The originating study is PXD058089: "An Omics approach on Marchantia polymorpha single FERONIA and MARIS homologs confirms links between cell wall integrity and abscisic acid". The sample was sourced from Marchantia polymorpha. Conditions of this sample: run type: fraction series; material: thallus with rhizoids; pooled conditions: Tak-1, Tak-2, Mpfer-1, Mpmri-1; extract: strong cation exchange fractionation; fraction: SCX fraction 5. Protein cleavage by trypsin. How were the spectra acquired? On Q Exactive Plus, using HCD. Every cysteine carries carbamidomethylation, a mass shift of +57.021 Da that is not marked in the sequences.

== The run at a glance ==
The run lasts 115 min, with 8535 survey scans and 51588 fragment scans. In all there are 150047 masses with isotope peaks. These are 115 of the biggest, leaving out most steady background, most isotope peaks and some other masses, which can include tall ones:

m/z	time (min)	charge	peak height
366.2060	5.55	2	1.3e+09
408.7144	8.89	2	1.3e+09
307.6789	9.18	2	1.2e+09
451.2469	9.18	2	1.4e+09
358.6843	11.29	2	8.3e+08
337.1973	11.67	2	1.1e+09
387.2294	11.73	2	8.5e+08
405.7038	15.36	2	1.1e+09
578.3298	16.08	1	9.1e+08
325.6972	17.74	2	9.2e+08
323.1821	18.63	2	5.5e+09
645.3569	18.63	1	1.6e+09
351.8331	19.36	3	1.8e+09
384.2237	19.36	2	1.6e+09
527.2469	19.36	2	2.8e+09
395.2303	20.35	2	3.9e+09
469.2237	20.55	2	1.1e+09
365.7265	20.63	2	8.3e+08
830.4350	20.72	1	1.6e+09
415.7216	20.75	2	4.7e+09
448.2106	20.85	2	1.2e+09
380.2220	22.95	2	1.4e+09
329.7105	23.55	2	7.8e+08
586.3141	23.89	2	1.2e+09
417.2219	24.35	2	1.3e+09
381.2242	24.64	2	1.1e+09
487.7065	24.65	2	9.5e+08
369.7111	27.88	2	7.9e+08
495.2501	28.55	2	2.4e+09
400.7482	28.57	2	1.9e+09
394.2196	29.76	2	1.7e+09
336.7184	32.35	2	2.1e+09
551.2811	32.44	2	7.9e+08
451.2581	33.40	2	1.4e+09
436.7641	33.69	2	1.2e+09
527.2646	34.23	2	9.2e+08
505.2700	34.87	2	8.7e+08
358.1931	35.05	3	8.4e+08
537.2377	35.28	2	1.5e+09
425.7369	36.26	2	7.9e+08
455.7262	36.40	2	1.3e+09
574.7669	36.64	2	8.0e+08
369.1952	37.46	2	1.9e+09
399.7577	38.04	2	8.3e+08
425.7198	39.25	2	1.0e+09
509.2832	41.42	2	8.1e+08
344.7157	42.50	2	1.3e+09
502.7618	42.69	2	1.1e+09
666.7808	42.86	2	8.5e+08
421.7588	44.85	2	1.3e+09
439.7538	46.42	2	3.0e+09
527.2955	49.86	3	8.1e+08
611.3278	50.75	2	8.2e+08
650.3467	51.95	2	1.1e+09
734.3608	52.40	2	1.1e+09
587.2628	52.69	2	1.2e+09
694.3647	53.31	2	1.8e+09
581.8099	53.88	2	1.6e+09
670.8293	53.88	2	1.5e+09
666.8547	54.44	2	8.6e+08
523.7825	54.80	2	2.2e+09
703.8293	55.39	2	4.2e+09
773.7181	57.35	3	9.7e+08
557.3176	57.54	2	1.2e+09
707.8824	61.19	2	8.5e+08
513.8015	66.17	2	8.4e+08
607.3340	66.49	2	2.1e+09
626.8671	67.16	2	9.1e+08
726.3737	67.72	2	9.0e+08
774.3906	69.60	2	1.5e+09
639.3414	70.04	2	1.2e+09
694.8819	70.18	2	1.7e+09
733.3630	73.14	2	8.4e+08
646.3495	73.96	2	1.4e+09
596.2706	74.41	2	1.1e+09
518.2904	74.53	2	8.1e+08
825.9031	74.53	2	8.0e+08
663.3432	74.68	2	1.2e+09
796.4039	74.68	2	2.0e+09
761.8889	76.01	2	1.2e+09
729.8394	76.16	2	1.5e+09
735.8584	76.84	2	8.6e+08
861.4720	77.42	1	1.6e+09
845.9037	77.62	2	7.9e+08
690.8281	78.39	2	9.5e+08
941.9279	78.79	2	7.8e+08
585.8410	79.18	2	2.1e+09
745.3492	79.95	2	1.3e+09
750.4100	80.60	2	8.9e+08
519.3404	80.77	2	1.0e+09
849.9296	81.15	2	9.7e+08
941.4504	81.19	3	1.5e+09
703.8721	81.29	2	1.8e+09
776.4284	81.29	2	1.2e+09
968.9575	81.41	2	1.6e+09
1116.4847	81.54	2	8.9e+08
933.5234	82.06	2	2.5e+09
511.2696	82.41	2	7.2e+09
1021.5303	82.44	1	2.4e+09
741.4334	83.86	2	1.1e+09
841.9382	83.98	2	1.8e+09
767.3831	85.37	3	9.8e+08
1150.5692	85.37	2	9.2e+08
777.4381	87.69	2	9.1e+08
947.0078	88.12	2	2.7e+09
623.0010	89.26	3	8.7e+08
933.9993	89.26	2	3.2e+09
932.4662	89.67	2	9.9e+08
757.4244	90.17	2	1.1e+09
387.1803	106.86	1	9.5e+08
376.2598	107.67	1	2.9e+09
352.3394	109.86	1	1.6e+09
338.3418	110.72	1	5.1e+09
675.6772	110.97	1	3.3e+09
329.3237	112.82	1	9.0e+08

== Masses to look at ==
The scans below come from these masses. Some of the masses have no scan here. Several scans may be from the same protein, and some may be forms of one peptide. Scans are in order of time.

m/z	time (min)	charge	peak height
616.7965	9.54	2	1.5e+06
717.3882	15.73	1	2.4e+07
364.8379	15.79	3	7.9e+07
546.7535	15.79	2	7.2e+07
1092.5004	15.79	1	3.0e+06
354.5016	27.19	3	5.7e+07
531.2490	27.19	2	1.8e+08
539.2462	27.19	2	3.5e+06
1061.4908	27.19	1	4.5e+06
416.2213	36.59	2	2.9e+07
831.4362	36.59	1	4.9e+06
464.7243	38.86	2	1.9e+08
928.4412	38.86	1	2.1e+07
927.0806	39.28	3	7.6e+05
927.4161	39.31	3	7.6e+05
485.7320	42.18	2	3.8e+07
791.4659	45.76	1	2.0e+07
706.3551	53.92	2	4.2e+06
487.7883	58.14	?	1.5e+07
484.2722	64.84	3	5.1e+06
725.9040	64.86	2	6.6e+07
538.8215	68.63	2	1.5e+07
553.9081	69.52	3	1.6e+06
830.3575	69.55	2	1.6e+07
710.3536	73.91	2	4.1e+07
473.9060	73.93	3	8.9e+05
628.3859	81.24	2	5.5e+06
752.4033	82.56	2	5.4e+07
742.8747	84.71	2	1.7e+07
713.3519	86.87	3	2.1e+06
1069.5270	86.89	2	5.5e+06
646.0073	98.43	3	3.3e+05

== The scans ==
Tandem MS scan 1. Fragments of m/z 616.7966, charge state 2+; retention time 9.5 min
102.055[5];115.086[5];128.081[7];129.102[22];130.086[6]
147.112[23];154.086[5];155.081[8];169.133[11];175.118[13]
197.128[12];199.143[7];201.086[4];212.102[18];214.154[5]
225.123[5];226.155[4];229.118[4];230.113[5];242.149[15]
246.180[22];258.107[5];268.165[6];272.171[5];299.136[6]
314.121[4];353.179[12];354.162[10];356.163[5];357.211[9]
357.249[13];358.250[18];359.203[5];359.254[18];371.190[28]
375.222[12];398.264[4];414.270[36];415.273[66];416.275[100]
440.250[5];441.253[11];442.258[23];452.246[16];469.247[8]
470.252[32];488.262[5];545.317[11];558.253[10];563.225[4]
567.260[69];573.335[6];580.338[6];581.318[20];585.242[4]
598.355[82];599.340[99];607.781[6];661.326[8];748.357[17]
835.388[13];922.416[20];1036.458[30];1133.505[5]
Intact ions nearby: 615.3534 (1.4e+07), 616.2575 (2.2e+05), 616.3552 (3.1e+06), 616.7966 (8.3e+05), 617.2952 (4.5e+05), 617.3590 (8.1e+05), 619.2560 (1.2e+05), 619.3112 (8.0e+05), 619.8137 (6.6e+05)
Top candidate: VPNSSSSSQSPR
Probability: 0.99
Protein: UEV domain-containing protein (AXG93_1160s1020, A0A176VPH9)
Fragment assignments: 169.133 -> a2 | 175.118 -> y1 | 197.128 -> b2 | 272.171 -> y2 | 299.136 -> int(PNS) | 359.203 -> y3 | 469.247 -> y4-H2O | 558.253 -> y11-H2O++ | 567.260 -> y11++ | 661.326 -> y6 | 748.357 -> y7 | 835.388 -> y8 | 922.416 -> y9 | 1036.458 -> y10 | 1133.505 -> y11

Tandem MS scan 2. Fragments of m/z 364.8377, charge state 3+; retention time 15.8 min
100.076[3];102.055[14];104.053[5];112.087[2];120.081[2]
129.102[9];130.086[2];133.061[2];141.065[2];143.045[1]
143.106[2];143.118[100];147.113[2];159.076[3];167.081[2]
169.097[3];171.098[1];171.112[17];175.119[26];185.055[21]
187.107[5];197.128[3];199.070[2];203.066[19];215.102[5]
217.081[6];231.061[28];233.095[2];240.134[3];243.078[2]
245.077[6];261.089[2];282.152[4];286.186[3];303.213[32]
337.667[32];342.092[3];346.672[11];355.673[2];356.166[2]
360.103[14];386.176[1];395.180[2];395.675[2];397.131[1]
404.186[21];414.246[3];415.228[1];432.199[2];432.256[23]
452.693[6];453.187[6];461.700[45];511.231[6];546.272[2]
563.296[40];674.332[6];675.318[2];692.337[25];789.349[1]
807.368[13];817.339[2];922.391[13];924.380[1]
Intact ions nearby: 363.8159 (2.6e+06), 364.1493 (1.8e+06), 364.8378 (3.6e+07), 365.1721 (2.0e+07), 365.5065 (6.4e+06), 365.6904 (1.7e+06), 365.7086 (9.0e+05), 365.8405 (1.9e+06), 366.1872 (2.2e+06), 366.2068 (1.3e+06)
Top candidate: AVDDEMEKR
Probability: 0.99
Protein: protein-disulfide reductase (Mp_3g20240, A0AAF6B2V3)
Fragment assignments: 102.055 -> imm(E) | 104.053 -> imm(M) | 112.087 -> imm(R-NH3) | 143.118 -> a2 | 171.112 -> b2 | 175.119 -> y1 | 187.107 -> int(VD-CO) | 203.066 -> int(DD-CO) | 215.102 -> int(VD) | 217.081 -> int(DE-CO) | 231.061 -> int(DD) | 233.095 -> int(EM-CO) | 243.078 -> int(EM-H2O) | 245.077 -> int(DE) | 261.089 -> int(EM) | 282.152 -> y4++ | 286.186 -> y2-NH3 | 303.213 -> y2 | 337.667 -> y5-H2O++ | 342.092 -> int(DDE-H2O) | 346.672 -> y5++ | 360.103 -> int(DDE) | 395.180 -> y6-H2O++ | 395.675 -> y6-NH3++ | 404.186 -> y6++ | 414.246 -> y3-H2O | 415.228 -> y3-NH3 | 432.256 -> y3 | 452.693 -> y7-H2O++ | 453.187 -> y7-NH3++ | 461.700 -> y7++ | 511.231 -> y8++ | 546.272 -> y4-NH3 | 563.296 -> y4 | 674.332 -> y5-H2O | 675.318 -> y5-NH3 | 692.337 -> y5 | 789.349 -> y6-H2O | 807.368 -> y6 | 922.391 -> y7

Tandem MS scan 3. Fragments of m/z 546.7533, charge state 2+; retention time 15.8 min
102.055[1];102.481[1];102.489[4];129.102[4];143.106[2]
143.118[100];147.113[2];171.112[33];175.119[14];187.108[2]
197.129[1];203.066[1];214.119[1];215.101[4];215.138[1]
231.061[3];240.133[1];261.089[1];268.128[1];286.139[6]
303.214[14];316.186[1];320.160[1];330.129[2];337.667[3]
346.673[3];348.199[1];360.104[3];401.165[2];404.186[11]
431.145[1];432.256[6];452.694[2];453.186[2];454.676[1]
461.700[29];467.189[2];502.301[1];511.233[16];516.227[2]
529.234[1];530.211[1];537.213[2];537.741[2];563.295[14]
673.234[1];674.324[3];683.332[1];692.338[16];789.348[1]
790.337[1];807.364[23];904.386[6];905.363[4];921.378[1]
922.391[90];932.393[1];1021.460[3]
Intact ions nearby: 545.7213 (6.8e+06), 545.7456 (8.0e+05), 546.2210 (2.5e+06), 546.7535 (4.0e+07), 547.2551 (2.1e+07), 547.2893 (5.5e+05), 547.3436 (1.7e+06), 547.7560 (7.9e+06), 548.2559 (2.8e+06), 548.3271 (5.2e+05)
Same neutral mass as scan 2, in a different charge state and at about the same time. Recurring here: scan 2's y4, y5, y5++, y6, y6++, y7, y7++ and y8++.
Top candidate: AVDDEMEKR
Probability: 0.99
Protein: protein-disulfide reductase (Mp_3g20240, A0AAF6B2V3)
Fragment assignments: 102.055 -> imm(E) | 143.118 -> a2 | 171.112 -> b2 | 175.119 -> y1 | 187.108 -> int(VD-CO) | 203.066 -> int(DD-CO) | 215.101 -> int(VD) | 231.061 -> int(DD) | 261.089 -> int(EM) | 268.128 -> b3-H2O | 286.139 -> b3 | 303.214 -> y2 | 330.129 -> int(VDD) | 337.667 -> y5-H2O++ | 346.673 -> y5++ | 360.104 -> int(DDE) | 401.165 -> b4 | 404.186 -> y6++ | 432.256 -> y3 | 452.694 -> y7-H2O++ | 453.186 -> y7-NH3++ | 461.700 -> y7++ | 511.233 -> y8++ | 530.211 -> b5 | 537.741 -> p-H2O++ | 563.295 -> y4 | 674.324 -> y5-H2O | 692.338 -> y5 | 789.348 -> y6-H2O | 790.337 -> y6-NH3 | 807.364 -> y6 | 904.386 -> y7-H2O | 905.363 -> y7-NH3 | 922.391 -> y7 | 1021.460 -> y8

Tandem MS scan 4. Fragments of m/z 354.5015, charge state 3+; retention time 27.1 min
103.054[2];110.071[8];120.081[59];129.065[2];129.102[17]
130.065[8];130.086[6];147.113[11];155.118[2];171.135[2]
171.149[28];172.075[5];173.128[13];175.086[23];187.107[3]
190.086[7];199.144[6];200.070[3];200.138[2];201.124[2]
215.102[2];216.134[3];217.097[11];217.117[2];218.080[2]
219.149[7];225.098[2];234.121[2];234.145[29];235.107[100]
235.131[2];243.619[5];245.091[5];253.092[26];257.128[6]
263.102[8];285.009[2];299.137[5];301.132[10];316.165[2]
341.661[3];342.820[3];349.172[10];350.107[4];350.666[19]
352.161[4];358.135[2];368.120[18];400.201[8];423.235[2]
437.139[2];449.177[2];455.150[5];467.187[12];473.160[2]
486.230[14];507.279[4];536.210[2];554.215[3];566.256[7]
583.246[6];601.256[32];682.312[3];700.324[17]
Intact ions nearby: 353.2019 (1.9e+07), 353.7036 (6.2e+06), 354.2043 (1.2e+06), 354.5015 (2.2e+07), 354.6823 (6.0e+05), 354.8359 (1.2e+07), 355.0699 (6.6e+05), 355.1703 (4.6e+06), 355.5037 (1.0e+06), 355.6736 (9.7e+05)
Top candidate: DFVVDHDSK
Probability: 0.99
Protein: protein-disulfide reductase (Mp_3g20240, A0AAF6B2V3)
Fragment assignments: 110.071 -> imm(H) | 120.081 -> imm(F) | 129.102 -> y1-H2O | 130.086 -> y1-NH3 | 147.113 -> y1 | 171.149 -> int(VV-CO) | 175.086 -> y3++ | 187.107 -> int(VD-CO) | 199.144 -> int(VV) | 215.102 -> int(VD) | 216.134 -> y2-H2O | 217.117 -> y2-NH3 | 225.098 -> int(DH-CO) | 234.145 -> y2 | 235.107 -> a2 | 243.619 -> y4++ | 245.091 -> b2-H2O | 253.092 -> int(DH) | 263.102 -> b2 | 301.132 -> y5++ | 341.661 -> y6-H2O++ | 349.172 -> y3 | 350.666 -> y6++ | 352.161 -> int(VDH) | 368.120 -> int(DHD) | 400.201 -> y7++ | 455.150 -> int(DHDS) | 467.187 -> int(VDHD) | 486.230 -> y4 | 583.246 -> y5-H2O | 601.256 -> y5 | 682.312 -> y6-H2O | 700.324 -> y6

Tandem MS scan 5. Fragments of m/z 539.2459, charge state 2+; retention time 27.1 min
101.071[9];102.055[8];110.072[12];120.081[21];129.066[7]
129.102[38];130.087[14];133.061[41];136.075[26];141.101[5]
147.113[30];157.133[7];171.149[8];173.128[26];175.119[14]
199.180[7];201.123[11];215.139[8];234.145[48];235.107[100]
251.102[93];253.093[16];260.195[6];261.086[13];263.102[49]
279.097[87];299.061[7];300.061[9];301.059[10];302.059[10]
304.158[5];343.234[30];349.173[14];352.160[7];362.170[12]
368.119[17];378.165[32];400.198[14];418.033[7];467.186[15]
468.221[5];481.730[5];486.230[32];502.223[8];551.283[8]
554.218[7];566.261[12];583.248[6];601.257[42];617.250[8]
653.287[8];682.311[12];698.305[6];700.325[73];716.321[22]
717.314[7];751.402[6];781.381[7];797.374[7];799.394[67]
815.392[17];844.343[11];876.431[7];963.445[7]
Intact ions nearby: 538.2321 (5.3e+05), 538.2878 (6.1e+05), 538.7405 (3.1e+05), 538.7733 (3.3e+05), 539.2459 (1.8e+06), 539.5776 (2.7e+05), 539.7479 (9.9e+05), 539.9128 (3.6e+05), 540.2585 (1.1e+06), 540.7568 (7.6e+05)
Top candidate: no reliable match

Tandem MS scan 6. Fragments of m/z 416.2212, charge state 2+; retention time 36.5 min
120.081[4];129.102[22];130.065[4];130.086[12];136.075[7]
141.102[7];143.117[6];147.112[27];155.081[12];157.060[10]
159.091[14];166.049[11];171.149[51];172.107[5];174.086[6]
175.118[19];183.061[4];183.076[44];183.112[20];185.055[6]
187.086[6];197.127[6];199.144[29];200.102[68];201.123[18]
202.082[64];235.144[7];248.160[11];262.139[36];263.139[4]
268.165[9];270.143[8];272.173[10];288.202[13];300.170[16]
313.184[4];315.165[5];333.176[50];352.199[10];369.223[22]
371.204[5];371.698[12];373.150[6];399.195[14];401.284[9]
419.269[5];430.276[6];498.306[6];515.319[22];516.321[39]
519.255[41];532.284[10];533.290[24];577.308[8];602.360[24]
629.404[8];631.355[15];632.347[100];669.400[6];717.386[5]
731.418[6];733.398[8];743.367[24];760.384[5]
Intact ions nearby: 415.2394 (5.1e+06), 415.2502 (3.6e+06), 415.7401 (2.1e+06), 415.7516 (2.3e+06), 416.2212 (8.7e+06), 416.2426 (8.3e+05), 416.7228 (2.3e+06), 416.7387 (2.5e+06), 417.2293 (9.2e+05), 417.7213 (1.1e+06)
Top candidate: AQLWADK
Probability: 0.99
Protein: 40S ribosomal protein S23 (AXG93_1193s1070, A0A176WKW9)
Fragment assignments: 129.102 -> y1-H2O | 130.086 -> y1-NH3 | 147.112 -> y1 | 159.091 -> imm(W) | 172.107 -> a2 | 183.076 -> b2-NH3 | 200.102 -> b2 | 262.139 -> y2 | 272.173 -> int(LW-CO) | 300.170 -> int(LW) | 313.184 -> b3 | 315.165 -> y3-H2O | 333.176 -> y3 | 371.204 -> int(LWA) | 371.698 -> y6-H2O++ | 373.150 -> int(WAD) | 519.255 -> y4 | 743.367 -> y6-NH3

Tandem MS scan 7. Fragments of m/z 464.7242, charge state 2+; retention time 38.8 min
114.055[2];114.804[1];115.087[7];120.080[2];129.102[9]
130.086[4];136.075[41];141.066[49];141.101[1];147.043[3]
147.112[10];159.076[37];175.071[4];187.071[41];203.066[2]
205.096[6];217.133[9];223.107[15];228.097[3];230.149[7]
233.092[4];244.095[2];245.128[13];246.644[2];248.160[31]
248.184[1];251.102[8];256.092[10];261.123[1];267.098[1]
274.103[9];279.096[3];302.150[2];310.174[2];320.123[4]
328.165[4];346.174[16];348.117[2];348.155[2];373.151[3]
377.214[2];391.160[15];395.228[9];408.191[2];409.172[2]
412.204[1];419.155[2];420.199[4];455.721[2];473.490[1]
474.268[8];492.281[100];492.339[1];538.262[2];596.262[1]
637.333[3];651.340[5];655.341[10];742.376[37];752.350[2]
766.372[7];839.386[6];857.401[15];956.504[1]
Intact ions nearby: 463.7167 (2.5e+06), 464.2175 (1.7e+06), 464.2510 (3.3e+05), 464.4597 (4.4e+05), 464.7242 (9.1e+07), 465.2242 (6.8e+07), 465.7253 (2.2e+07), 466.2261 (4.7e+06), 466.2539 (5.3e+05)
Top candidate: ADSYPFTK
Probability: 0.99
Protein: protein-disulfide reductase (Mp_3g20240, A0AAF6B2V3)
Fragment assignments: 120.080 -> imm(F) | 129.102 -> y1-H2O | 130.086 -> y1-NH3 | 136.075 -> imm(Y) | 147.112 -> y1 | 159.076 -> a2 | 175.071 -> int(DS-CO) | 187.071 -> b2 | 203.066 -> int(DS) | 217.133 -> int(PF-CO) | 223.107 -> int(SY-CO) | 230.149 -> y2-H2O | 233.092 -> int(SY-H2O) | 245.128 -> int(PF) | 246.644 -> y4++ | 248.160 -> y2 | 251.102 -> int(SY) | 256.092 -> b3-H2O | 261.123 -> int(YP) | 274.103 -> b3 | 328.165 -> int(PFT-H2O) | 346.174 -> int(PFT) | 348.155 -> int(SYP) | 377.214 -> y3-H2O | 395.228 -> y3 | 408.191 -> int(YPF) | 419.155 -> b4-H2O | 420.199 -> y7-H2O++ | 455.721 -> p-H2O++ | 474.268 -> y4-H2O | 492.281 -> y4 | 637.333 -> y5-H2O | 655.341 -> y5 | 742.376 -> y6 | 839.386 -> y7-H2O | 857.401 -> y7

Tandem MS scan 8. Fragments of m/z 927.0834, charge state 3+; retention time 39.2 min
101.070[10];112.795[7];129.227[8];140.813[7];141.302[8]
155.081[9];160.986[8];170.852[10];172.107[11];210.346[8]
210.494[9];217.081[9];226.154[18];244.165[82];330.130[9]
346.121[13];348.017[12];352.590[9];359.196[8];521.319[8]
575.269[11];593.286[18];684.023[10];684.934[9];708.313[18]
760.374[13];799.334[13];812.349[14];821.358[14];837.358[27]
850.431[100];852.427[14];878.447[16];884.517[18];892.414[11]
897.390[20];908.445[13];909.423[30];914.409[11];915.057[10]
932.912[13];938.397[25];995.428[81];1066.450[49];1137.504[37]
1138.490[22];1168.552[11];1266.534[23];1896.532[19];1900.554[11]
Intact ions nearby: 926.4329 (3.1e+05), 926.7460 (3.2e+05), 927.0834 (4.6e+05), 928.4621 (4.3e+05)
Top candidate: QAAQEKEEPGVSEEEAAGTEDSETTR isolated at M+1
Probability: 0.90
Protein: protein-disulfide reductase (Mp_3g20240, A0AAF6B2V3)
Fragment assignments: 101.070 -> a1 | 155.081 -> int(PG) | 172.107 -> a2 | 217.081 -> int(SE) | 330.130 -> int(EEA) | 346.121 -> int(SEE) | 575.269 -> y5-H2O | 593.286 -> y5 | 708.313 -> y6 | 812.349 -> b15-H2O++ | 821.358 -> b15++ | 837.358 -> y7 | 892.414 -> b17++ | 897.390 -> b8-NH3 | 914.409 -> b8 | 932.912 -> y18++ | 938.397 -> y8 | 995.428 -> y9 | 1066.450 -> y10 | 1137.504 -> y11 | 1266.534 -> y12

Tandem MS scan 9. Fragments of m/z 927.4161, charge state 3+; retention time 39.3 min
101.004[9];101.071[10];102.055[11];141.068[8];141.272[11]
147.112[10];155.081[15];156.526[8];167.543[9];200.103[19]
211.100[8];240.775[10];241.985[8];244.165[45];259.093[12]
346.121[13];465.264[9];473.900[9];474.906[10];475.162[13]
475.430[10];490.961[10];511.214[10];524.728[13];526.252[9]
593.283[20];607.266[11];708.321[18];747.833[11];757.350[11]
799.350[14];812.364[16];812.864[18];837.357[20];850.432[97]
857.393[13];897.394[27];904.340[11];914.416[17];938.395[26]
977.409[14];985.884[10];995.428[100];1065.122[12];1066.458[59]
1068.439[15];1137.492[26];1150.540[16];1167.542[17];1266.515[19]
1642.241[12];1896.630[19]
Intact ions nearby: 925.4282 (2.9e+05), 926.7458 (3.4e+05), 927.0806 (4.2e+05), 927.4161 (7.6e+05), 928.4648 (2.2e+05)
Top candidate: QAAQEKEEPGVSEEEAAGTEDSETTR isolated at M+2
Probability: 0.90
Protein: protein-disulfide reductase (Mp_3g20240, A0AAF6B2V3)
Fragment assignments: 101.071 -> a1 | 102.055 -> imm(E) | 155.081 -> int(PG) | 200.103 -> b2 | 259.093 -> int(EE) | 346.121 -> int(SEE) | 475.162 -> int(SEEE) | 511.214 -> b5-NH3 | 524.728 -> y10-H2O++ | 593.283 -> y5 | 708.321 -> y6 | 747.833 -> b14-H2O++ | 812.364 -> b15-H2O++ | 812.864 -> b15-NH3++ | 837.357 -> y7 | 897.394 -> b8-NH3 | 914.416 -> b8 | 938.395 -> y8 | 977.409 -> y9-H2O | 995.428 -> y9 | 1066.458 -> y10 | 1137.492 -> y11 | 1150.540 -> b11-NH3 | 1167.542 -> b11 | 1266.515 -> y12

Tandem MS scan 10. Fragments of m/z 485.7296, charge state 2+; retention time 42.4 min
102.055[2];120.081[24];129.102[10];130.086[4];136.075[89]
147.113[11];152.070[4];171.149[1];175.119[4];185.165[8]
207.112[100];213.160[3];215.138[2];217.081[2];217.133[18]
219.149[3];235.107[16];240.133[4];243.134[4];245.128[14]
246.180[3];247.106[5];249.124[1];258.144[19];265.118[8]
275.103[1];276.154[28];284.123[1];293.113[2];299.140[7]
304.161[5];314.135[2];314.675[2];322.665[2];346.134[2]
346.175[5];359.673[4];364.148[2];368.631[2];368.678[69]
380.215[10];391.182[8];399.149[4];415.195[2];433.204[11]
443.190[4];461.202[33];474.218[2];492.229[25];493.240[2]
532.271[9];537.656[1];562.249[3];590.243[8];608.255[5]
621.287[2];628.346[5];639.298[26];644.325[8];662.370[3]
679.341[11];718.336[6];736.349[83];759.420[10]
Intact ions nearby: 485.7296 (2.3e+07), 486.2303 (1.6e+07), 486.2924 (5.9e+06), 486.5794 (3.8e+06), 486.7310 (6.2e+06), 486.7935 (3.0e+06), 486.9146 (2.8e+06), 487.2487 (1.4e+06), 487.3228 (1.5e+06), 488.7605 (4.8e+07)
Top candidate: AYPFTDEK
Probability: 0.99
Protein: protein-disulfide reductase (Mp_3g20240, A0AAF6B2V3)
Fragment assignments: 102.055 -> imm(E) | 120.081 -> imm(F) | 129.102 -> y1-H2O | 130.086 -> y1-NH3 | 136.075 -> imm(Y) | 147.113 -> y1 | 207.112 -> a2 | 217.081 -> int(TD) | 217.133 -> int(PF-CO) | 235.107 -> b2 | 245.128 -> int(PF) | 249.124 -> int(FT) | 258.144 -> y2-H2O | 276.154 -> y2 | 304.161 -> a3 | 346.175 -> int(PFT) | 359.673 -> y6-H2O++ | 364.148 -> int(FTD) | 368.678 -> y6++ | 391.182 -> y3 | 461.202 -> int(PFTD) | 474.218 -> y4-H2O | 492.229 -> y4 | 590.243 -> int(PFTDE) | 621.287 -> y5-H2O | 639.298 -> y5 | 718.336 -> y6-H2O | 736.349 -> y6

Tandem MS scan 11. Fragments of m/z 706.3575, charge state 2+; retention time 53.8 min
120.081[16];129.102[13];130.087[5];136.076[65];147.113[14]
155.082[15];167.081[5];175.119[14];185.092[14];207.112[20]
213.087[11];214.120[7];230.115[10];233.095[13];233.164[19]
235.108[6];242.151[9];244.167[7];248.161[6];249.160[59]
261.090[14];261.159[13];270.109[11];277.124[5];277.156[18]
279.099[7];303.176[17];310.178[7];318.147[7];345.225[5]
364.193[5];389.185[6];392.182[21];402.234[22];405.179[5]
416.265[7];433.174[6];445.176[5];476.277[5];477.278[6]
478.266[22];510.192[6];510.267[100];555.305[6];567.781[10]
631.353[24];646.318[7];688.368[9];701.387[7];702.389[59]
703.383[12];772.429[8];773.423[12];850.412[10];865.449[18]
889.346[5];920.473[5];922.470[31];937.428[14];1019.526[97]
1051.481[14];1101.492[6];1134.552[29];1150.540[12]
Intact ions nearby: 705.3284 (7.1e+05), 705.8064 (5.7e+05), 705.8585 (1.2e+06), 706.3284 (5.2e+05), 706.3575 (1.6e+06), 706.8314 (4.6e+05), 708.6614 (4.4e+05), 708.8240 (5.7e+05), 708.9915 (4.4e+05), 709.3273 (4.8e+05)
Top candidate: LYDPGYANTAAVR isolated at M+1
Probability: 0.99
Protein: Citrate synthase (AXG93_2024s1190, A0A176VMK4)
Fragment assignments: 136.076 -> imm(Y) | 155.082 -> int(PG) | 175.119 -> y1 | 185.092 -> int(DP-CO) | 207.112 -> int(YA-CO) | 213.087 -> int(DP) | 235.108 -> int(YA) | 242.151 -> int(AAV) | 249.160 -> a2 | 270.109 -> int(DPG) | 277.156 -> b2 | 279.099 -> int(YD) | 318.147 -> int(PGY) | 345.225 -> y3 | 389.185 -> int(PGYA) | 392.182 -> b3 | 416.265 -> y4 | 433.174 -> int(YDPG) | 510.267 -> y10++ | 567.781 -> y11++ | 631.353 -> y6 | 702.389 -> y7 | 865.449 -> y8 | 922.470 -> y9 | 1019.526 -> y10 | 1134.552 -> y11

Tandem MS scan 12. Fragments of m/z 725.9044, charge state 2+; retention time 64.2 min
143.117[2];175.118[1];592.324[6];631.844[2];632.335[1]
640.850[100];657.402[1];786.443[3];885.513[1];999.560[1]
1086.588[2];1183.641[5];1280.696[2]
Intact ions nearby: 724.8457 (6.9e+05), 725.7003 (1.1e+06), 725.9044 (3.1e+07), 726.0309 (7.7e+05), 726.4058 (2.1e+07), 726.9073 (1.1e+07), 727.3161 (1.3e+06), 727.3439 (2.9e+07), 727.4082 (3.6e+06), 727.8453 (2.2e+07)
Top candidate: AVPPSNVEAVQALR
Probability: 0.99
Protein: protein-disulfide reductase (Mp_3g20240, A0AAF6B2V3)
Fragment assignments: 143.117 -> a2 | 175.118 -> y1 | 592.324 -> y11++ | 631.844 -> y12-H2O++ | 632.335 -> y12-NH3++ | 640.850 -> y12++ | 657.402 -> y6 | 786.443 -> y7 | 885.513 -> y8 | 999.560 -> y9 | 1086.588 -> y10 | 1183.641 -> y11 | 1280.696 -> y12

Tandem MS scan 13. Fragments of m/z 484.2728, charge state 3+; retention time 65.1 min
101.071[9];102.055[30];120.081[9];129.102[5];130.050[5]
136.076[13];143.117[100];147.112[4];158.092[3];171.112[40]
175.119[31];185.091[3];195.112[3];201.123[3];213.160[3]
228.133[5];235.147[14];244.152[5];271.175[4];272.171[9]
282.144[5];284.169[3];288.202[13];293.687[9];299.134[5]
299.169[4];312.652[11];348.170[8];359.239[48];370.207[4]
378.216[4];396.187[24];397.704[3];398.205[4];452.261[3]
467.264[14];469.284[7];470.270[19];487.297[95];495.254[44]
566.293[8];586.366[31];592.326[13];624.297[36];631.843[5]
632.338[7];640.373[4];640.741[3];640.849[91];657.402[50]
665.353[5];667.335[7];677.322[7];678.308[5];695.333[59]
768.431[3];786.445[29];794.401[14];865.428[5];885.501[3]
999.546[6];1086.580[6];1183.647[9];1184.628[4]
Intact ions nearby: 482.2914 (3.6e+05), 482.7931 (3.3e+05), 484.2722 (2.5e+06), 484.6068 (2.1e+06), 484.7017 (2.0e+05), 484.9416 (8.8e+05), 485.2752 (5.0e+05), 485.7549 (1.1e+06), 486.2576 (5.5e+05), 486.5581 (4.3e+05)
Same neutral mass as scan 12, in a different charge state. Recurring here: scan 12's y1, y6, y7, y9, y10, y11, y11++ and y12++.
Top candidate: AVPPSNVEAVQALR
Probability: 0.99
Protein: protein-disulfide reductase (Mp_3g20240, A0AAF6B2V3)
Fragment assignments: 101.071 -> imm(Q) | 102.055 -> imm(E) | 143.117 -> a2 | 158.092 -> y1-NH3 | 171.112 -> b2 | 175.119 -> y1 | 185.091 -> int(PS) | 195.112 -> int(PP) | 228.133 -> int(VQ) | 244.152 -> y4++ | 271.175 -> y2-NH3 | 282.144 -> int(PPS) | 288.202 -> y2 | 293.687 -> y5++ | 299.134 -> int(PSN) | 299.169 -> int(AVQ) | 359.239 -> y3 | 370.207 -> int(AVQA) | 396.187 -> int(PPSN) | 398.205 -> int(PSNV) | 469.284 -> y4-H2O | 470.270 -> y4-NH3 | 487.297 -> y4 | 495.254 -> int(PPSNV) | 566.293 -> b6 | 586.366 -> y5 | 592.326 -> y11++ | 624.297 -> int(PPSNVE) | 631.843 -> y12-H2O++ | 632.338 -> y12-NH3++ | 640.373 -> y6-NH3 | 640.849 -> y12++ | 657.402 -> y6 | 665.353 -> b7 | 768.431 -> y7-H2O | 786.445 -> y7 | 794.401 -> b8 | 999.546 -> y9 | 1086.580 -> y10 | 1183.647 -> y11

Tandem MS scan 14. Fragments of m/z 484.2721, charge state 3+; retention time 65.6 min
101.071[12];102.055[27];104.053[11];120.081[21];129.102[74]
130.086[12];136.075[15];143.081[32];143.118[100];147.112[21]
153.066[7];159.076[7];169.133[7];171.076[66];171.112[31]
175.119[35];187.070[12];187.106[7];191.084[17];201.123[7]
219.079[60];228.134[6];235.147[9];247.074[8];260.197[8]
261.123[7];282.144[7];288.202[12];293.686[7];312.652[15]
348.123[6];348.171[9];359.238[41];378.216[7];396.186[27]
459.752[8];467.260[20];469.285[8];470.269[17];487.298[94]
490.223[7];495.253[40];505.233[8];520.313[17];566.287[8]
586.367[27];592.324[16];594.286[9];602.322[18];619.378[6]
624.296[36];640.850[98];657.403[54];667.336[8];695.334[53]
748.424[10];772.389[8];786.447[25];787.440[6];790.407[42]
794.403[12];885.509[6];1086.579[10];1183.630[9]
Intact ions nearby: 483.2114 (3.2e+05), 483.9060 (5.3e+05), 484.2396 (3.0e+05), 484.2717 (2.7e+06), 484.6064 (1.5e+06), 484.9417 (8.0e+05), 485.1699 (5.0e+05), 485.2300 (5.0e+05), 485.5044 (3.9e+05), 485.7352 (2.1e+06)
The same neutral mass as scan 12, in a different charge state. Shared peaks include that scan's y1, y6, y7, y8, y10, y11, y11++ and y12++.
Top candidate: AVPPSNVEAVQALR
Probability: 0.99
Protein: protein-disulfide reductase (Mp_3g20240, A0AAF6B2V3)
Fragment assignments: 101.071 -> imm(Q) | 102.055 -> imm(E) | 143.118 -> a2 | 171.112 -> b2 | 175.119 -> y1 | 228.134 -> int(VQ) | 282.144 -> int(PPS) | 288.202 -> y2 | 293.686 -> y5++ | 359.238 -> y3 | 396.186 -> int(PPSN) | 469.285 -> y4-H2O | 470.269 -> y4-NH3 | 487.298 -> y4 | 495.253 -> int(PPSNV) | 566.287 -> b6 | 586.367 -> y5 | 592.324 -> y11++ | 624.296 -> int(PPSNVE) | 640.850 -> y12++ | 657.403 -> y6 | 786.447 -> y7 | 794.403 -> b8 | 885.509 -> y8 | 1086.579 -> y10 | 1183.630 -> y11

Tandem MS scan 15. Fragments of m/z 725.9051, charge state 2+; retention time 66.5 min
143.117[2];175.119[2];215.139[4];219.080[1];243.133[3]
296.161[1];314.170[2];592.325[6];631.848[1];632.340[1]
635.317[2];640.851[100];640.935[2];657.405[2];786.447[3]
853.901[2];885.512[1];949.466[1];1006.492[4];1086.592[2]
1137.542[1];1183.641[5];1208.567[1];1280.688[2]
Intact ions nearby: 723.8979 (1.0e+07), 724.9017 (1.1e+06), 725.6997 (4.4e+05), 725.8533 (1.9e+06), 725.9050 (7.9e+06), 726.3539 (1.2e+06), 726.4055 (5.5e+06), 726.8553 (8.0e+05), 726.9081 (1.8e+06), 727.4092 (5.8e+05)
The same neutral mass as scan 13, in a different charge state. Shared peaks include that scan's y1, y6, y7, y10, y11, y11++ and y12++.
Top candidate: AVPPSNVEAVQALR
Probability: 0.99
Protein: protein-disulfide reductase (Mp_3g20240, A0AAF6B2V3)
Fragment assignments: 143.117 -> a2 | 175.119 -> y1 | 592.325 -> y11++ | 631.848 -> y12-H2O++ | 632.340 -> y12-NH3++ | 640.851 -> y12++ | 657.405 -> y6 | 786.447 -> y7 | 885.512 -> y8 | 1086.592 -> y10 | 1183.641 -> y11 | 1280.688 -> y12

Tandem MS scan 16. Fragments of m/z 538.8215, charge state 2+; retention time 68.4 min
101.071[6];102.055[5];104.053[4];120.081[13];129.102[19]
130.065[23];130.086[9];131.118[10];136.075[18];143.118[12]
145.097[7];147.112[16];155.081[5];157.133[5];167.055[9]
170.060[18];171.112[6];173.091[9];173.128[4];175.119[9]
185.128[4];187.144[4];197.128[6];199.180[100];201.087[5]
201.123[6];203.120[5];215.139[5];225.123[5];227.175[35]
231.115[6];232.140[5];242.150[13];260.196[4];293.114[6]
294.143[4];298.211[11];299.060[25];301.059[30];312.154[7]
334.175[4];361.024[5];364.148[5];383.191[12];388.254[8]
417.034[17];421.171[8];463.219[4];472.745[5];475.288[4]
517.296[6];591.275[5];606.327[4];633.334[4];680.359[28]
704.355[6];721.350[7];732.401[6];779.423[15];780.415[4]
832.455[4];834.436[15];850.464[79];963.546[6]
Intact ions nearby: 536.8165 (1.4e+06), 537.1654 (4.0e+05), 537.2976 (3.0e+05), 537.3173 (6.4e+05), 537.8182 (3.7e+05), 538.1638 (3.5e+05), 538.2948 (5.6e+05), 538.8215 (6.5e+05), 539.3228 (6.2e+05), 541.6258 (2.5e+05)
Top candidate: LIAVYEQLK
Probability: 0.99
Protein: protein-disulfide reductase (Mp_3g20240, A0AAF6B2V3)
Fragment assignments: 101.071 -> imm(Q) | 102.055 -> imm(E) | 129.102 -> y1-H2O | 130.086 -> y1-NH3 | 136.075 -> imm(Y) | 143.118 -> int(AV-CO) | 147.112 -> y1 | 157.133 -> int(IA-CO) | 171.112 -> int(AV) | 185.128 -> int(IA) | 199.180 -> a2 | 227.175 -> b2 | 242.150 -> int(QL) | 260.196 -> y2 | 293.114 -> int(YE) | 298.211 -> b3 | 334.175 -> int(AVY) | 388.254 -> y3 | 421.171 -> int(YEQ) | 463.219 -> int(AVYE) | 517.296 -> y4 | 680.359 -> y5 | 779.423 -> y6 | 832.455 -> y7-H2O | 850.464 -> y7 | 963.546 -> y8

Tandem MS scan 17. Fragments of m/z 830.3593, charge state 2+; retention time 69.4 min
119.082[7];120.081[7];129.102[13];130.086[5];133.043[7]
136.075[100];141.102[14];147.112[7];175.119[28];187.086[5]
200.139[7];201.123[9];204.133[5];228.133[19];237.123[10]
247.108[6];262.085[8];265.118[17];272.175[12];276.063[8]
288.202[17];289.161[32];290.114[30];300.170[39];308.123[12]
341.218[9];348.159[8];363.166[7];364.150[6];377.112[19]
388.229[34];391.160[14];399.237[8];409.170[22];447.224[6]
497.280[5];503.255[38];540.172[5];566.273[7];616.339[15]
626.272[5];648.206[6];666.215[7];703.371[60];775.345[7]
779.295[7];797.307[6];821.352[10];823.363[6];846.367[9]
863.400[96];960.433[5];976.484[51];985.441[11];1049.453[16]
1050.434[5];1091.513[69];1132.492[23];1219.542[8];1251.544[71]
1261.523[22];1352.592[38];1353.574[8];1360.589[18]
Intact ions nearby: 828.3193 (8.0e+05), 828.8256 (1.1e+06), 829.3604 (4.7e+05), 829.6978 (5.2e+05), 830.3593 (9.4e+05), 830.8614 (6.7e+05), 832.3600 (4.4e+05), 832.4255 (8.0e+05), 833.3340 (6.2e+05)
Top candidate: GSYTCDLCSLDVNR
Probability: 0.99
Protein: protein-disulfide reductase (Mp_3g20240, A0AAF6B2V3)
Fragment assignments: 133.043 -> imm(C(cam)) | 136.075 -> imm(Y) | 175.119 -> y1 | 201.123 -> int(SL) | 237.123 -> int(YT-CO) | 247.108 -> int(YT-H2O) | 262.085 -> int(TC) | 265.118 -> int(YT) | 276.063 -> int(CD) | 289.161 -> y2 | 290.114 -> b3-H2O | 308.123 -> b3 | 377.112 -> int(TCD) | 388.229 -> y3 | 391.160 -> b4-H2O | 409.170 -> b4 | 503.255 -> y4 | 540.172 -> int(YTCD) | 616.339 -> y5 | 626.272 -> y10++ | 666.215 -> b6-H2O | 703.371 -> y6 | 779.295 -> b7-H2O | 797.307 -> b7 | 821.352 -> p-H2O++ | 846.367 -> y7-NH3 | 863.400 -> y7 | 976.484 -> y8 | 1091.513 -> y9 | 1251.544 -> y10 | 1352.592 -> y11

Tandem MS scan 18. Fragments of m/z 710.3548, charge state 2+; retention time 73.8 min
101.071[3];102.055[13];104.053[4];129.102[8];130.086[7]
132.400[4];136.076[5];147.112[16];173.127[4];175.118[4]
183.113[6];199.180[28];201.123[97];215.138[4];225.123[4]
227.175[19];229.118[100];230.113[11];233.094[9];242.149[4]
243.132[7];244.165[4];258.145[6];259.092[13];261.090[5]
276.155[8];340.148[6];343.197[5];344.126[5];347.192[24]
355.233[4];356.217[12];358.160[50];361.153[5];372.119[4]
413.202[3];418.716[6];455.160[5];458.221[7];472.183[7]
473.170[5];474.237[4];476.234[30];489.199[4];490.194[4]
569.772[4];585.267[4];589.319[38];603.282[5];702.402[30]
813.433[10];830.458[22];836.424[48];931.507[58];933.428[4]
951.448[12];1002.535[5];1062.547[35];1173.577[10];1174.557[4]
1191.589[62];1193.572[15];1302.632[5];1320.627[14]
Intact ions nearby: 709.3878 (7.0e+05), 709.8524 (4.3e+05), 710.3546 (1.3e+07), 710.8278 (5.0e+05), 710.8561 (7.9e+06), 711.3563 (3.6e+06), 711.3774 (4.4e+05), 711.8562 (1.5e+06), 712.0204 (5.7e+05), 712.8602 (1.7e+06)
Top candidate: VEEMTQILEAEK
Probability: 0.99
Protein: protein-disulfide reductase (Mp_3g20240, A0AAF6B2V3)
Fragment assignments: 101.071 -> imm(Q) | 102.055 -> imm(E) | 104.053 -> imm(M) | 129.102 -> y1-H2O | 130.086 -> y1-NH3 | 147.112 -> y1 | 199.180 -> int(IL-CO) | 201.123 -> a2 | 215.138 -> int(LE-CO) | 225.123 -> int(LE-H2O) | 227.175 -> int(IL) | 229.118 -> b2 | 230.113 -> int(TQ) | 233.094 -> int(MT) | 242.149 -> int(QI) | 243.132 -> int(LE) | 258.145 -> y2-H2O | 259.092 -> int(EE) | 261.090 -> int(EM) | 276.155 -> y2 | 340.148 -> b3-H2O | 343.197 -> int(TQI) | 347.192 -> y3 | 355.233 -> int(QIL) | 356.217 -> int(ILE) | 358.160 -> b3 | 361.153 -> int(MTQ) | 458.221 -> y4-H2O | 474.237 -> int(MTQI) | 476.234 -> y4 | 489.199 -> b4 | 490.194 -> int(EMTQ) | 589.319 -> y5 | 702.402 -> y6 | 813.433 -> y7-NH3 | 830.458 -> y7 | 931.507 -> y8 | 1062.547 -> y9 | 1173.577 -> y10-H2O | 1174.557 -> y10-NH3 | 1191.589 -> y10 | 1302.632 -> y11-H2O | 1320.627 -> y11

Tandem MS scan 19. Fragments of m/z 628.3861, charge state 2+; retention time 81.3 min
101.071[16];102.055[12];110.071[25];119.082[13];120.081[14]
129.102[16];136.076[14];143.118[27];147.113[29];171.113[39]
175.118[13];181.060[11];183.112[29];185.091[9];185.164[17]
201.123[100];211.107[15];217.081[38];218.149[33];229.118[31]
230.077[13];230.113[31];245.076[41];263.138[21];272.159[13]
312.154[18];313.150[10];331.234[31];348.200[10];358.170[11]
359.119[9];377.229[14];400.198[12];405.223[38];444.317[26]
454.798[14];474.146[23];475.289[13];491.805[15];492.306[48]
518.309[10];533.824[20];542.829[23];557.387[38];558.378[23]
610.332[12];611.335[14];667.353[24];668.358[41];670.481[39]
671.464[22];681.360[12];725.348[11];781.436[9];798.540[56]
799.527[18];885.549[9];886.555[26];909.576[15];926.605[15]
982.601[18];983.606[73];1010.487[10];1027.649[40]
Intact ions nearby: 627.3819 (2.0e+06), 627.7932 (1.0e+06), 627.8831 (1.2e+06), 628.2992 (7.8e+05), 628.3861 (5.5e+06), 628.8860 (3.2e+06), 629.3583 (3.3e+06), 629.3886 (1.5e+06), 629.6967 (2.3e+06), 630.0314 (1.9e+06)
Top candidate: EVTQQLLLLAK
Probability: 0.99
Protein: DNA polymerase V (AXG93_1513s1160, A0A176W9J4)
Fragment assignments: 101.071 -> imm(Q) | 102.055 -> a1 | 129.102 -> y1-H2O | 147.113 -> y1 | 201.123 -> a2 | 211.107 -> b2-H2O | 218.149 -> y2 | 229.118 -> b2 | 312.154 -> b3-H2O | 331.234 -> y3 | 358.170 -> int(TQQ) | 444.317 -> y4 | 670.481 -> y6 | 681.360 -> b6-H2O | 798.540 -> y7 | 909.576 -> y8-NH3 | 926.605 -> y8 | 1027.649 -> y9

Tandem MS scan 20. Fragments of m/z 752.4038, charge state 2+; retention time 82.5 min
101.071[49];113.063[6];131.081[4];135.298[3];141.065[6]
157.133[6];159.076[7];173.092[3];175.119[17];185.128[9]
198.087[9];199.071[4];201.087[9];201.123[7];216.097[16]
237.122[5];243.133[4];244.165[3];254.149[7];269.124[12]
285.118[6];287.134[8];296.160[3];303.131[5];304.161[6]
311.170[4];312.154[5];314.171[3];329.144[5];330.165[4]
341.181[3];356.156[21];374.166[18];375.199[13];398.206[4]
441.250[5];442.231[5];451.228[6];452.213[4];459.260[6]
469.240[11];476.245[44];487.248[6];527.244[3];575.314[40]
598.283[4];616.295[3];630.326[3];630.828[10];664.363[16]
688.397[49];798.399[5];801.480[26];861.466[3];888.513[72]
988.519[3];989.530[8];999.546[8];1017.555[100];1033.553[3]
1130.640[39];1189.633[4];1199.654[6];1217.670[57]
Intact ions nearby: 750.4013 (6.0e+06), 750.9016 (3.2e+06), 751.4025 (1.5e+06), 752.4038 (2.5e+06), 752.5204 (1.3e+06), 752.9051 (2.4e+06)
Top candidate: ASQSLESLLVTAER
Probability: 0.99
Protein: protein-disulfide reductase (Mp_3g20240, A0AAF6B2V3)
Fragment assignments: 101.071 -> imm(Q) | 131.081 -> a2 | 141.065 -> b2-H2O | 159.076 -> b2 | 173.092 -> int(TA) | 175.119 -> y1 | 198.087 -> int(SQ-H2O) | 201.087 -> int(AE) | 201.123 -> int(SL) | 216.097 -> int(SQ) | 243.133 -> int(LE) | 269.124 -> b3-H2O | 285.118 -> int(SQS-H2O) | 287.134 -> b3 | 303.131 -> int(SQS) | 304.161 -> y2 | 312.154 -> int(SLE-H2O) | 330.165 -> int(SLE) | 356.156 -> b4-H2O | 374.166 -> b4 | 375.199 -> y3 | 469.240 -> b5-H2O | 476.245 -> y4 | 487.248 -> b5 | 575.314 -> y5 | 598.283 -> b6-H2O | 616.295 -> b6 | 664.363 -> y12-H2O++ | 688.397 -> y6 | 798.399 -> b8-H2O | 801.480 -> y7 | 888.513 -> y8 | 999.546 -> y9-H2O | 1017.555 -> y9 | 1130.640 -> y10 | 1199.654 -> y11-H2O | 1217.670 -> y11

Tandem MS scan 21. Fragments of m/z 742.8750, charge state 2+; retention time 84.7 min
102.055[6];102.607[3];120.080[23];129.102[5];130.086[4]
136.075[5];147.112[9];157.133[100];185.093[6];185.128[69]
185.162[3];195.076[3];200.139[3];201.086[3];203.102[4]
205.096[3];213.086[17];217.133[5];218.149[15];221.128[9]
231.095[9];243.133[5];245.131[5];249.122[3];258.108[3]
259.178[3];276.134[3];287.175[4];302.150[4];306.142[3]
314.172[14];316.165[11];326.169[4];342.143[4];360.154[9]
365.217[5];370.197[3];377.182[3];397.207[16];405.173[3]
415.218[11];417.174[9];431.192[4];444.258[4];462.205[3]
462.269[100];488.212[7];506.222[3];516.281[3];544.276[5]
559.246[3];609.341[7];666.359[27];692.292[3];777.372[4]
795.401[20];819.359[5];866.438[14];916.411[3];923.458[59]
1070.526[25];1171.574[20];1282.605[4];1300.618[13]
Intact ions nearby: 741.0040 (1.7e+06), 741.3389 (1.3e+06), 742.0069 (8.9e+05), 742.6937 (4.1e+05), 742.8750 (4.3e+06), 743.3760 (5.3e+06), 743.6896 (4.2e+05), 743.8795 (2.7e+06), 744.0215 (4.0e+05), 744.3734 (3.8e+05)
Top candidate: AIETFGAEGFPFAK
Probability: 0.99
Protein: protein-disulfide reductase (Mp_3g20240, A0AAF6B2V3)
Fragment assignments: 102.055 -> imm(E) | 120.080 -> imm(F) | 129.102 -> y1-H2O | 130.086 -> y1-NH3 | 147.112 -> y1 | 157.133 -> a2 | 185.128 -> b2 | 200.139 -> y2-H2O | 201.086 -> int(AE) | 203.102 -> int(ET-CO) | 205.096 -> int(FG) | 213.086 -> int(ET-H2O) | 218.149 -> y2 | 221.128 -> int(TF-CO) | 231.095 -> int(ET) | 243.133 -> int(IE) | 249.122 -> int(TF) | 258.108 -> int(GAE) | 276.134 -> int(FGA) | 302.150 -> int(GFP) | 306.142 -> int(TFG) | 314.172 -> b3 | 316.165 -> int(PFA) | 365.217 -> y3 | 377.182 -> int(TFGA) | 397.207 -> b4-H2O | 405.173 -> int(FGAE) | 415.218 -> b4 | 431.192 -> int(EGFP) | 444.258 -> y4-H2O | 462.269 -> y4 | 544.276 -> b5-H2O | 609.341 -> y5 | 666.359 -> y6 | 795.401 -> y7 | 866.438 -> y8 | 923.458 -> y9 | 1070.526 -> y10 | 1171.574 -> y11 | 1282.605 -> y12-H2O | 1300.618 -> y12

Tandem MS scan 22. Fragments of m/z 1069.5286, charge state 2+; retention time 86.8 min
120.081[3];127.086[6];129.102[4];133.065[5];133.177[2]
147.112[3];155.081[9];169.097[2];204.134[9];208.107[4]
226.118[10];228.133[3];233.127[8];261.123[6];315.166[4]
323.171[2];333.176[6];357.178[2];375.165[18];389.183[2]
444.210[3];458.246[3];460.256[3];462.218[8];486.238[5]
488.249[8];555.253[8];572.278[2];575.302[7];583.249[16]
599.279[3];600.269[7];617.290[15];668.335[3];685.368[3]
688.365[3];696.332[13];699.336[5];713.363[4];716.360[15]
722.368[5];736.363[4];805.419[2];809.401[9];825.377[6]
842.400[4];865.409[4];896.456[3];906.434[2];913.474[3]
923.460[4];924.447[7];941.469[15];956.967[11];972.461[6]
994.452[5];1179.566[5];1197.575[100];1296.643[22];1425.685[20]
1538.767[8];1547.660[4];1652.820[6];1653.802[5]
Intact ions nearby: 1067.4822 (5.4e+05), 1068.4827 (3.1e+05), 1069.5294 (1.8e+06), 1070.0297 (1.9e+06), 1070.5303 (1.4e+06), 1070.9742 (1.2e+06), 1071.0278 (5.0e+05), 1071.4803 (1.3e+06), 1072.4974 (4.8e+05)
Top candidate: GPAPYNLEVPQYSFLEEGK
Probability: 0.99
Protein: quinol--cytochrome-c reductase (AXG93_3384s1450, A0A176WGF2)
Fragment assignments: 120.081 -> imm(F) | 127.086 -> a2 | 129.102 -> y1-H2O | 147.112 -> y1 | 155.081 -> b2 | 169.097 -> int(PA) | 204.134 -> y2 | 208.107 -> b3-H2O | 226.118 -> b3 | 228.133 -> int(NL) | 233.127 -> int(PY-CO) | 261.123 -> int(PY) | 315.166 -> y3-H2O | 323.171 -> b4 | 333.176 -> y3 | 357.178 -> int(NLE) | 375.165 -> int(PYN) | 389.183 -> int(PQY) | 444.210 -> y4-H2O | 462.218 -> y4 | 486.238 -> b5 | 488.249 -> int(PYNL) | 575.302 -> y5 | 583.249 -> b6-NH3 | 617.290 -> int(PYNLE) | 685.368 -> a7 | 696.332 -> b7-NH3 | 713.363 -> b7 | 716.360 -> int(PYNLEV) | 722.368 -> y6 | 736.363 -> int(PQYSFL) | 809.401 -> y7 | 825.377 -> b8-NH3 | 842.400 -> b8 | 913.474 -> a9 | 923.460 -> b9-H2O | 924.447 -> b9-NH3 | 941.469 -> b9 | 956.967 -> y16++ | 972.461 -> y8 | 1179.566 -> y10-H2O | 1197.575 -> y10 | 1296.643 -> y11 | 1425.685 -> y12 | 1538.767 -> y13 | 1652.820 -> y14

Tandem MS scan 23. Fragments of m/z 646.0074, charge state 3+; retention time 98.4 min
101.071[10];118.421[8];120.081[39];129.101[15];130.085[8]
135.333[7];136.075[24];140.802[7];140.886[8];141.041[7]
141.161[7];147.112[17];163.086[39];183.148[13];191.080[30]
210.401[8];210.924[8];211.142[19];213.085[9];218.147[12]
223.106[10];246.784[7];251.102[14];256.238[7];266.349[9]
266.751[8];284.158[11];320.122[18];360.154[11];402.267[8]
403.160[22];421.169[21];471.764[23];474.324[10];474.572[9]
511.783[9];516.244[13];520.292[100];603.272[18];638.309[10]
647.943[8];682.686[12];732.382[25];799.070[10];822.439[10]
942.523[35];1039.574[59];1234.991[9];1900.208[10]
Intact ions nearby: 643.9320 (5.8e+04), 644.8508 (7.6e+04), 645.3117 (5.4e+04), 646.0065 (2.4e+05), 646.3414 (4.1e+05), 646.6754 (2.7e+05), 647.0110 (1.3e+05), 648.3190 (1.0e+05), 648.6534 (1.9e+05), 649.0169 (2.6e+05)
Top candidate: unknown

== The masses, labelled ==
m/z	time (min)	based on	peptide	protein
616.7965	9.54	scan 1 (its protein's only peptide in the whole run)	VPNSSSSSQSPR	UEV domain-containing protein (A0A176VPH9) (rests on one peptide)
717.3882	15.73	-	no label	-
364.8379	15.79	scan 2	AVDDEMEKR	protein-disulfide reductase (A0AAF6B2V3)
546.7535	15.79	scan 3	AVDDEMEKR	protein-disulfide reductase (A0AAF6B2V3)
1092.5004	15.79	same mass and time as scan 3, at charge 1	AVDDEMEKR	protein-disulfide reductase (A0AAF6B2V3)
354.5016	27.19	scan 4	DFVVDHDSK	protein-disulfide reductase (A0AAF6B2V3)
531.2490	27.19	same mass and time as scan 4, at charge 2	DFVVDHDSK	protein-disulfide reductase (A0AAF6B2V3)
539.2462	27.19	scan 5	no label	-
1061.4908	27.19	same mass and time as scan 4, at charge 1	DFVVDHDSK	protein-disulfide reductase (A0AAF6B2V3)
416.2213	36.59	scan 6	AQLWADK	40S ribosomal protein S23 (A0A176WKW9)
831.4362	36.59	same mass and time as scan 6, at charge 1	AQLWADK	40S ribosomal protein S23 (A0A176WKW9)
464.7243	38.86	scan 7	ADSYPFTK	protein-disulfide reductase (A0AAF6B2V3)
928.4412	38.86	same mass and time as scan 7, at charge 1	ADSYPFTK	protein-disulfide reductase (A0AAF6B2V3)
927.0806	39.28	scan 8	QAAQEKEEPGVSEEEAAGTEDSETTR isolated at M+1	protein-disulfide reductase (A0AAF6B2V3)
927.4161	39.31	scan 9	QAAQEKEEPGVSEEEAAGTEDSETTR isolated at M+2	protein-disulfide reductase (A0AAF6B2V3)
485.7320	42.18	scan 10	AYPFTDEK	protein-disulfide reductase (A0AAF6B2V3)
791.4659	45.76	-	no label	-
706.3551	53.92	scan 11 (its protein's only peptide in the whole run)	LYDPGYANTAAVR isolated at M+1	Citrate synthase (A0A176VMK4) (rests on one peptide)
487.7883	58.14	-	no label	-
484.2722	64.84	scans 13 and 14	AVPPSNVEAVQALR	protein-disulfide reductase (A0AAF6B2V3)
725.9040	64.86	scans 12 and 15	AVPPSNVEAVQALR	protein-disulfide reductase (A0AAF6B2V3)
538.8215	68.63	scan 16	LIAVYEQLK	protein-disulfide reductase (A0AAF6B2V3)
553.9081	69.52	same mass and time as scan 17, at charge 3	GSYTCDLCSLDVNR	protein-disulfide reductase (A0AAF6B2V3)
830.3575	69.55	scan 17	GSYTCDLCSLDVNR	protein-disulfide reductase (A0AAF6B2V3)
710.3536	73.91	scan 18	VEEMTQILEAEK	protein-disulfide reductase (A0AAF6B2V3)
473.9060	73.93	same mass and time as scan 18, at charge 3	VEEMTQILEAEK	protein-disulfide reductase (A0AAF6B2V3)
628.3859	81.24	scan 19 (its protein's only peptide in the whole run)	EVTQQLLLLAK	DNA polymerase V (A0A176W9J4) (rests on one peptide)
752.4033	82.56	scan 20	ASQSLESLLVTAER	protein-disulfide reductase (A0AAF6B2V3)
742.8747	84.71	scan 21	AIETFGAEGFPFAK	protein-disulfide reductase (A0AAF6B2V3)
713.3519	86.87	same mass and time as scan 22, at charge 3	GPAPYNLEVPQYSFLEEGK	quinol--cytochrome-c reductase (A0A176WGF2)
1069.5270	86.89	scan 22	GPAPYNLEVPQYSFLEEGK	quinol--cytochrome-c reductase (A0A176WGF2)
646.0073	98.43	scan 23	no label	-

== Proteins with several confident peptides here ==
- Scans 2, 3, 4, 7, 8, 9, 10, 12, 13, 14, 15, 16, 17, 18, 20 and 21: 11 peptides of protein-disulfide reductase (Mp_3g20240, A0AAF6B2V3). These scans cover residues 126-139, 174-181, 336-355, 360-382, 413-421, 497-510, 519-527, 550-563 and 587-612 of its 632 residues.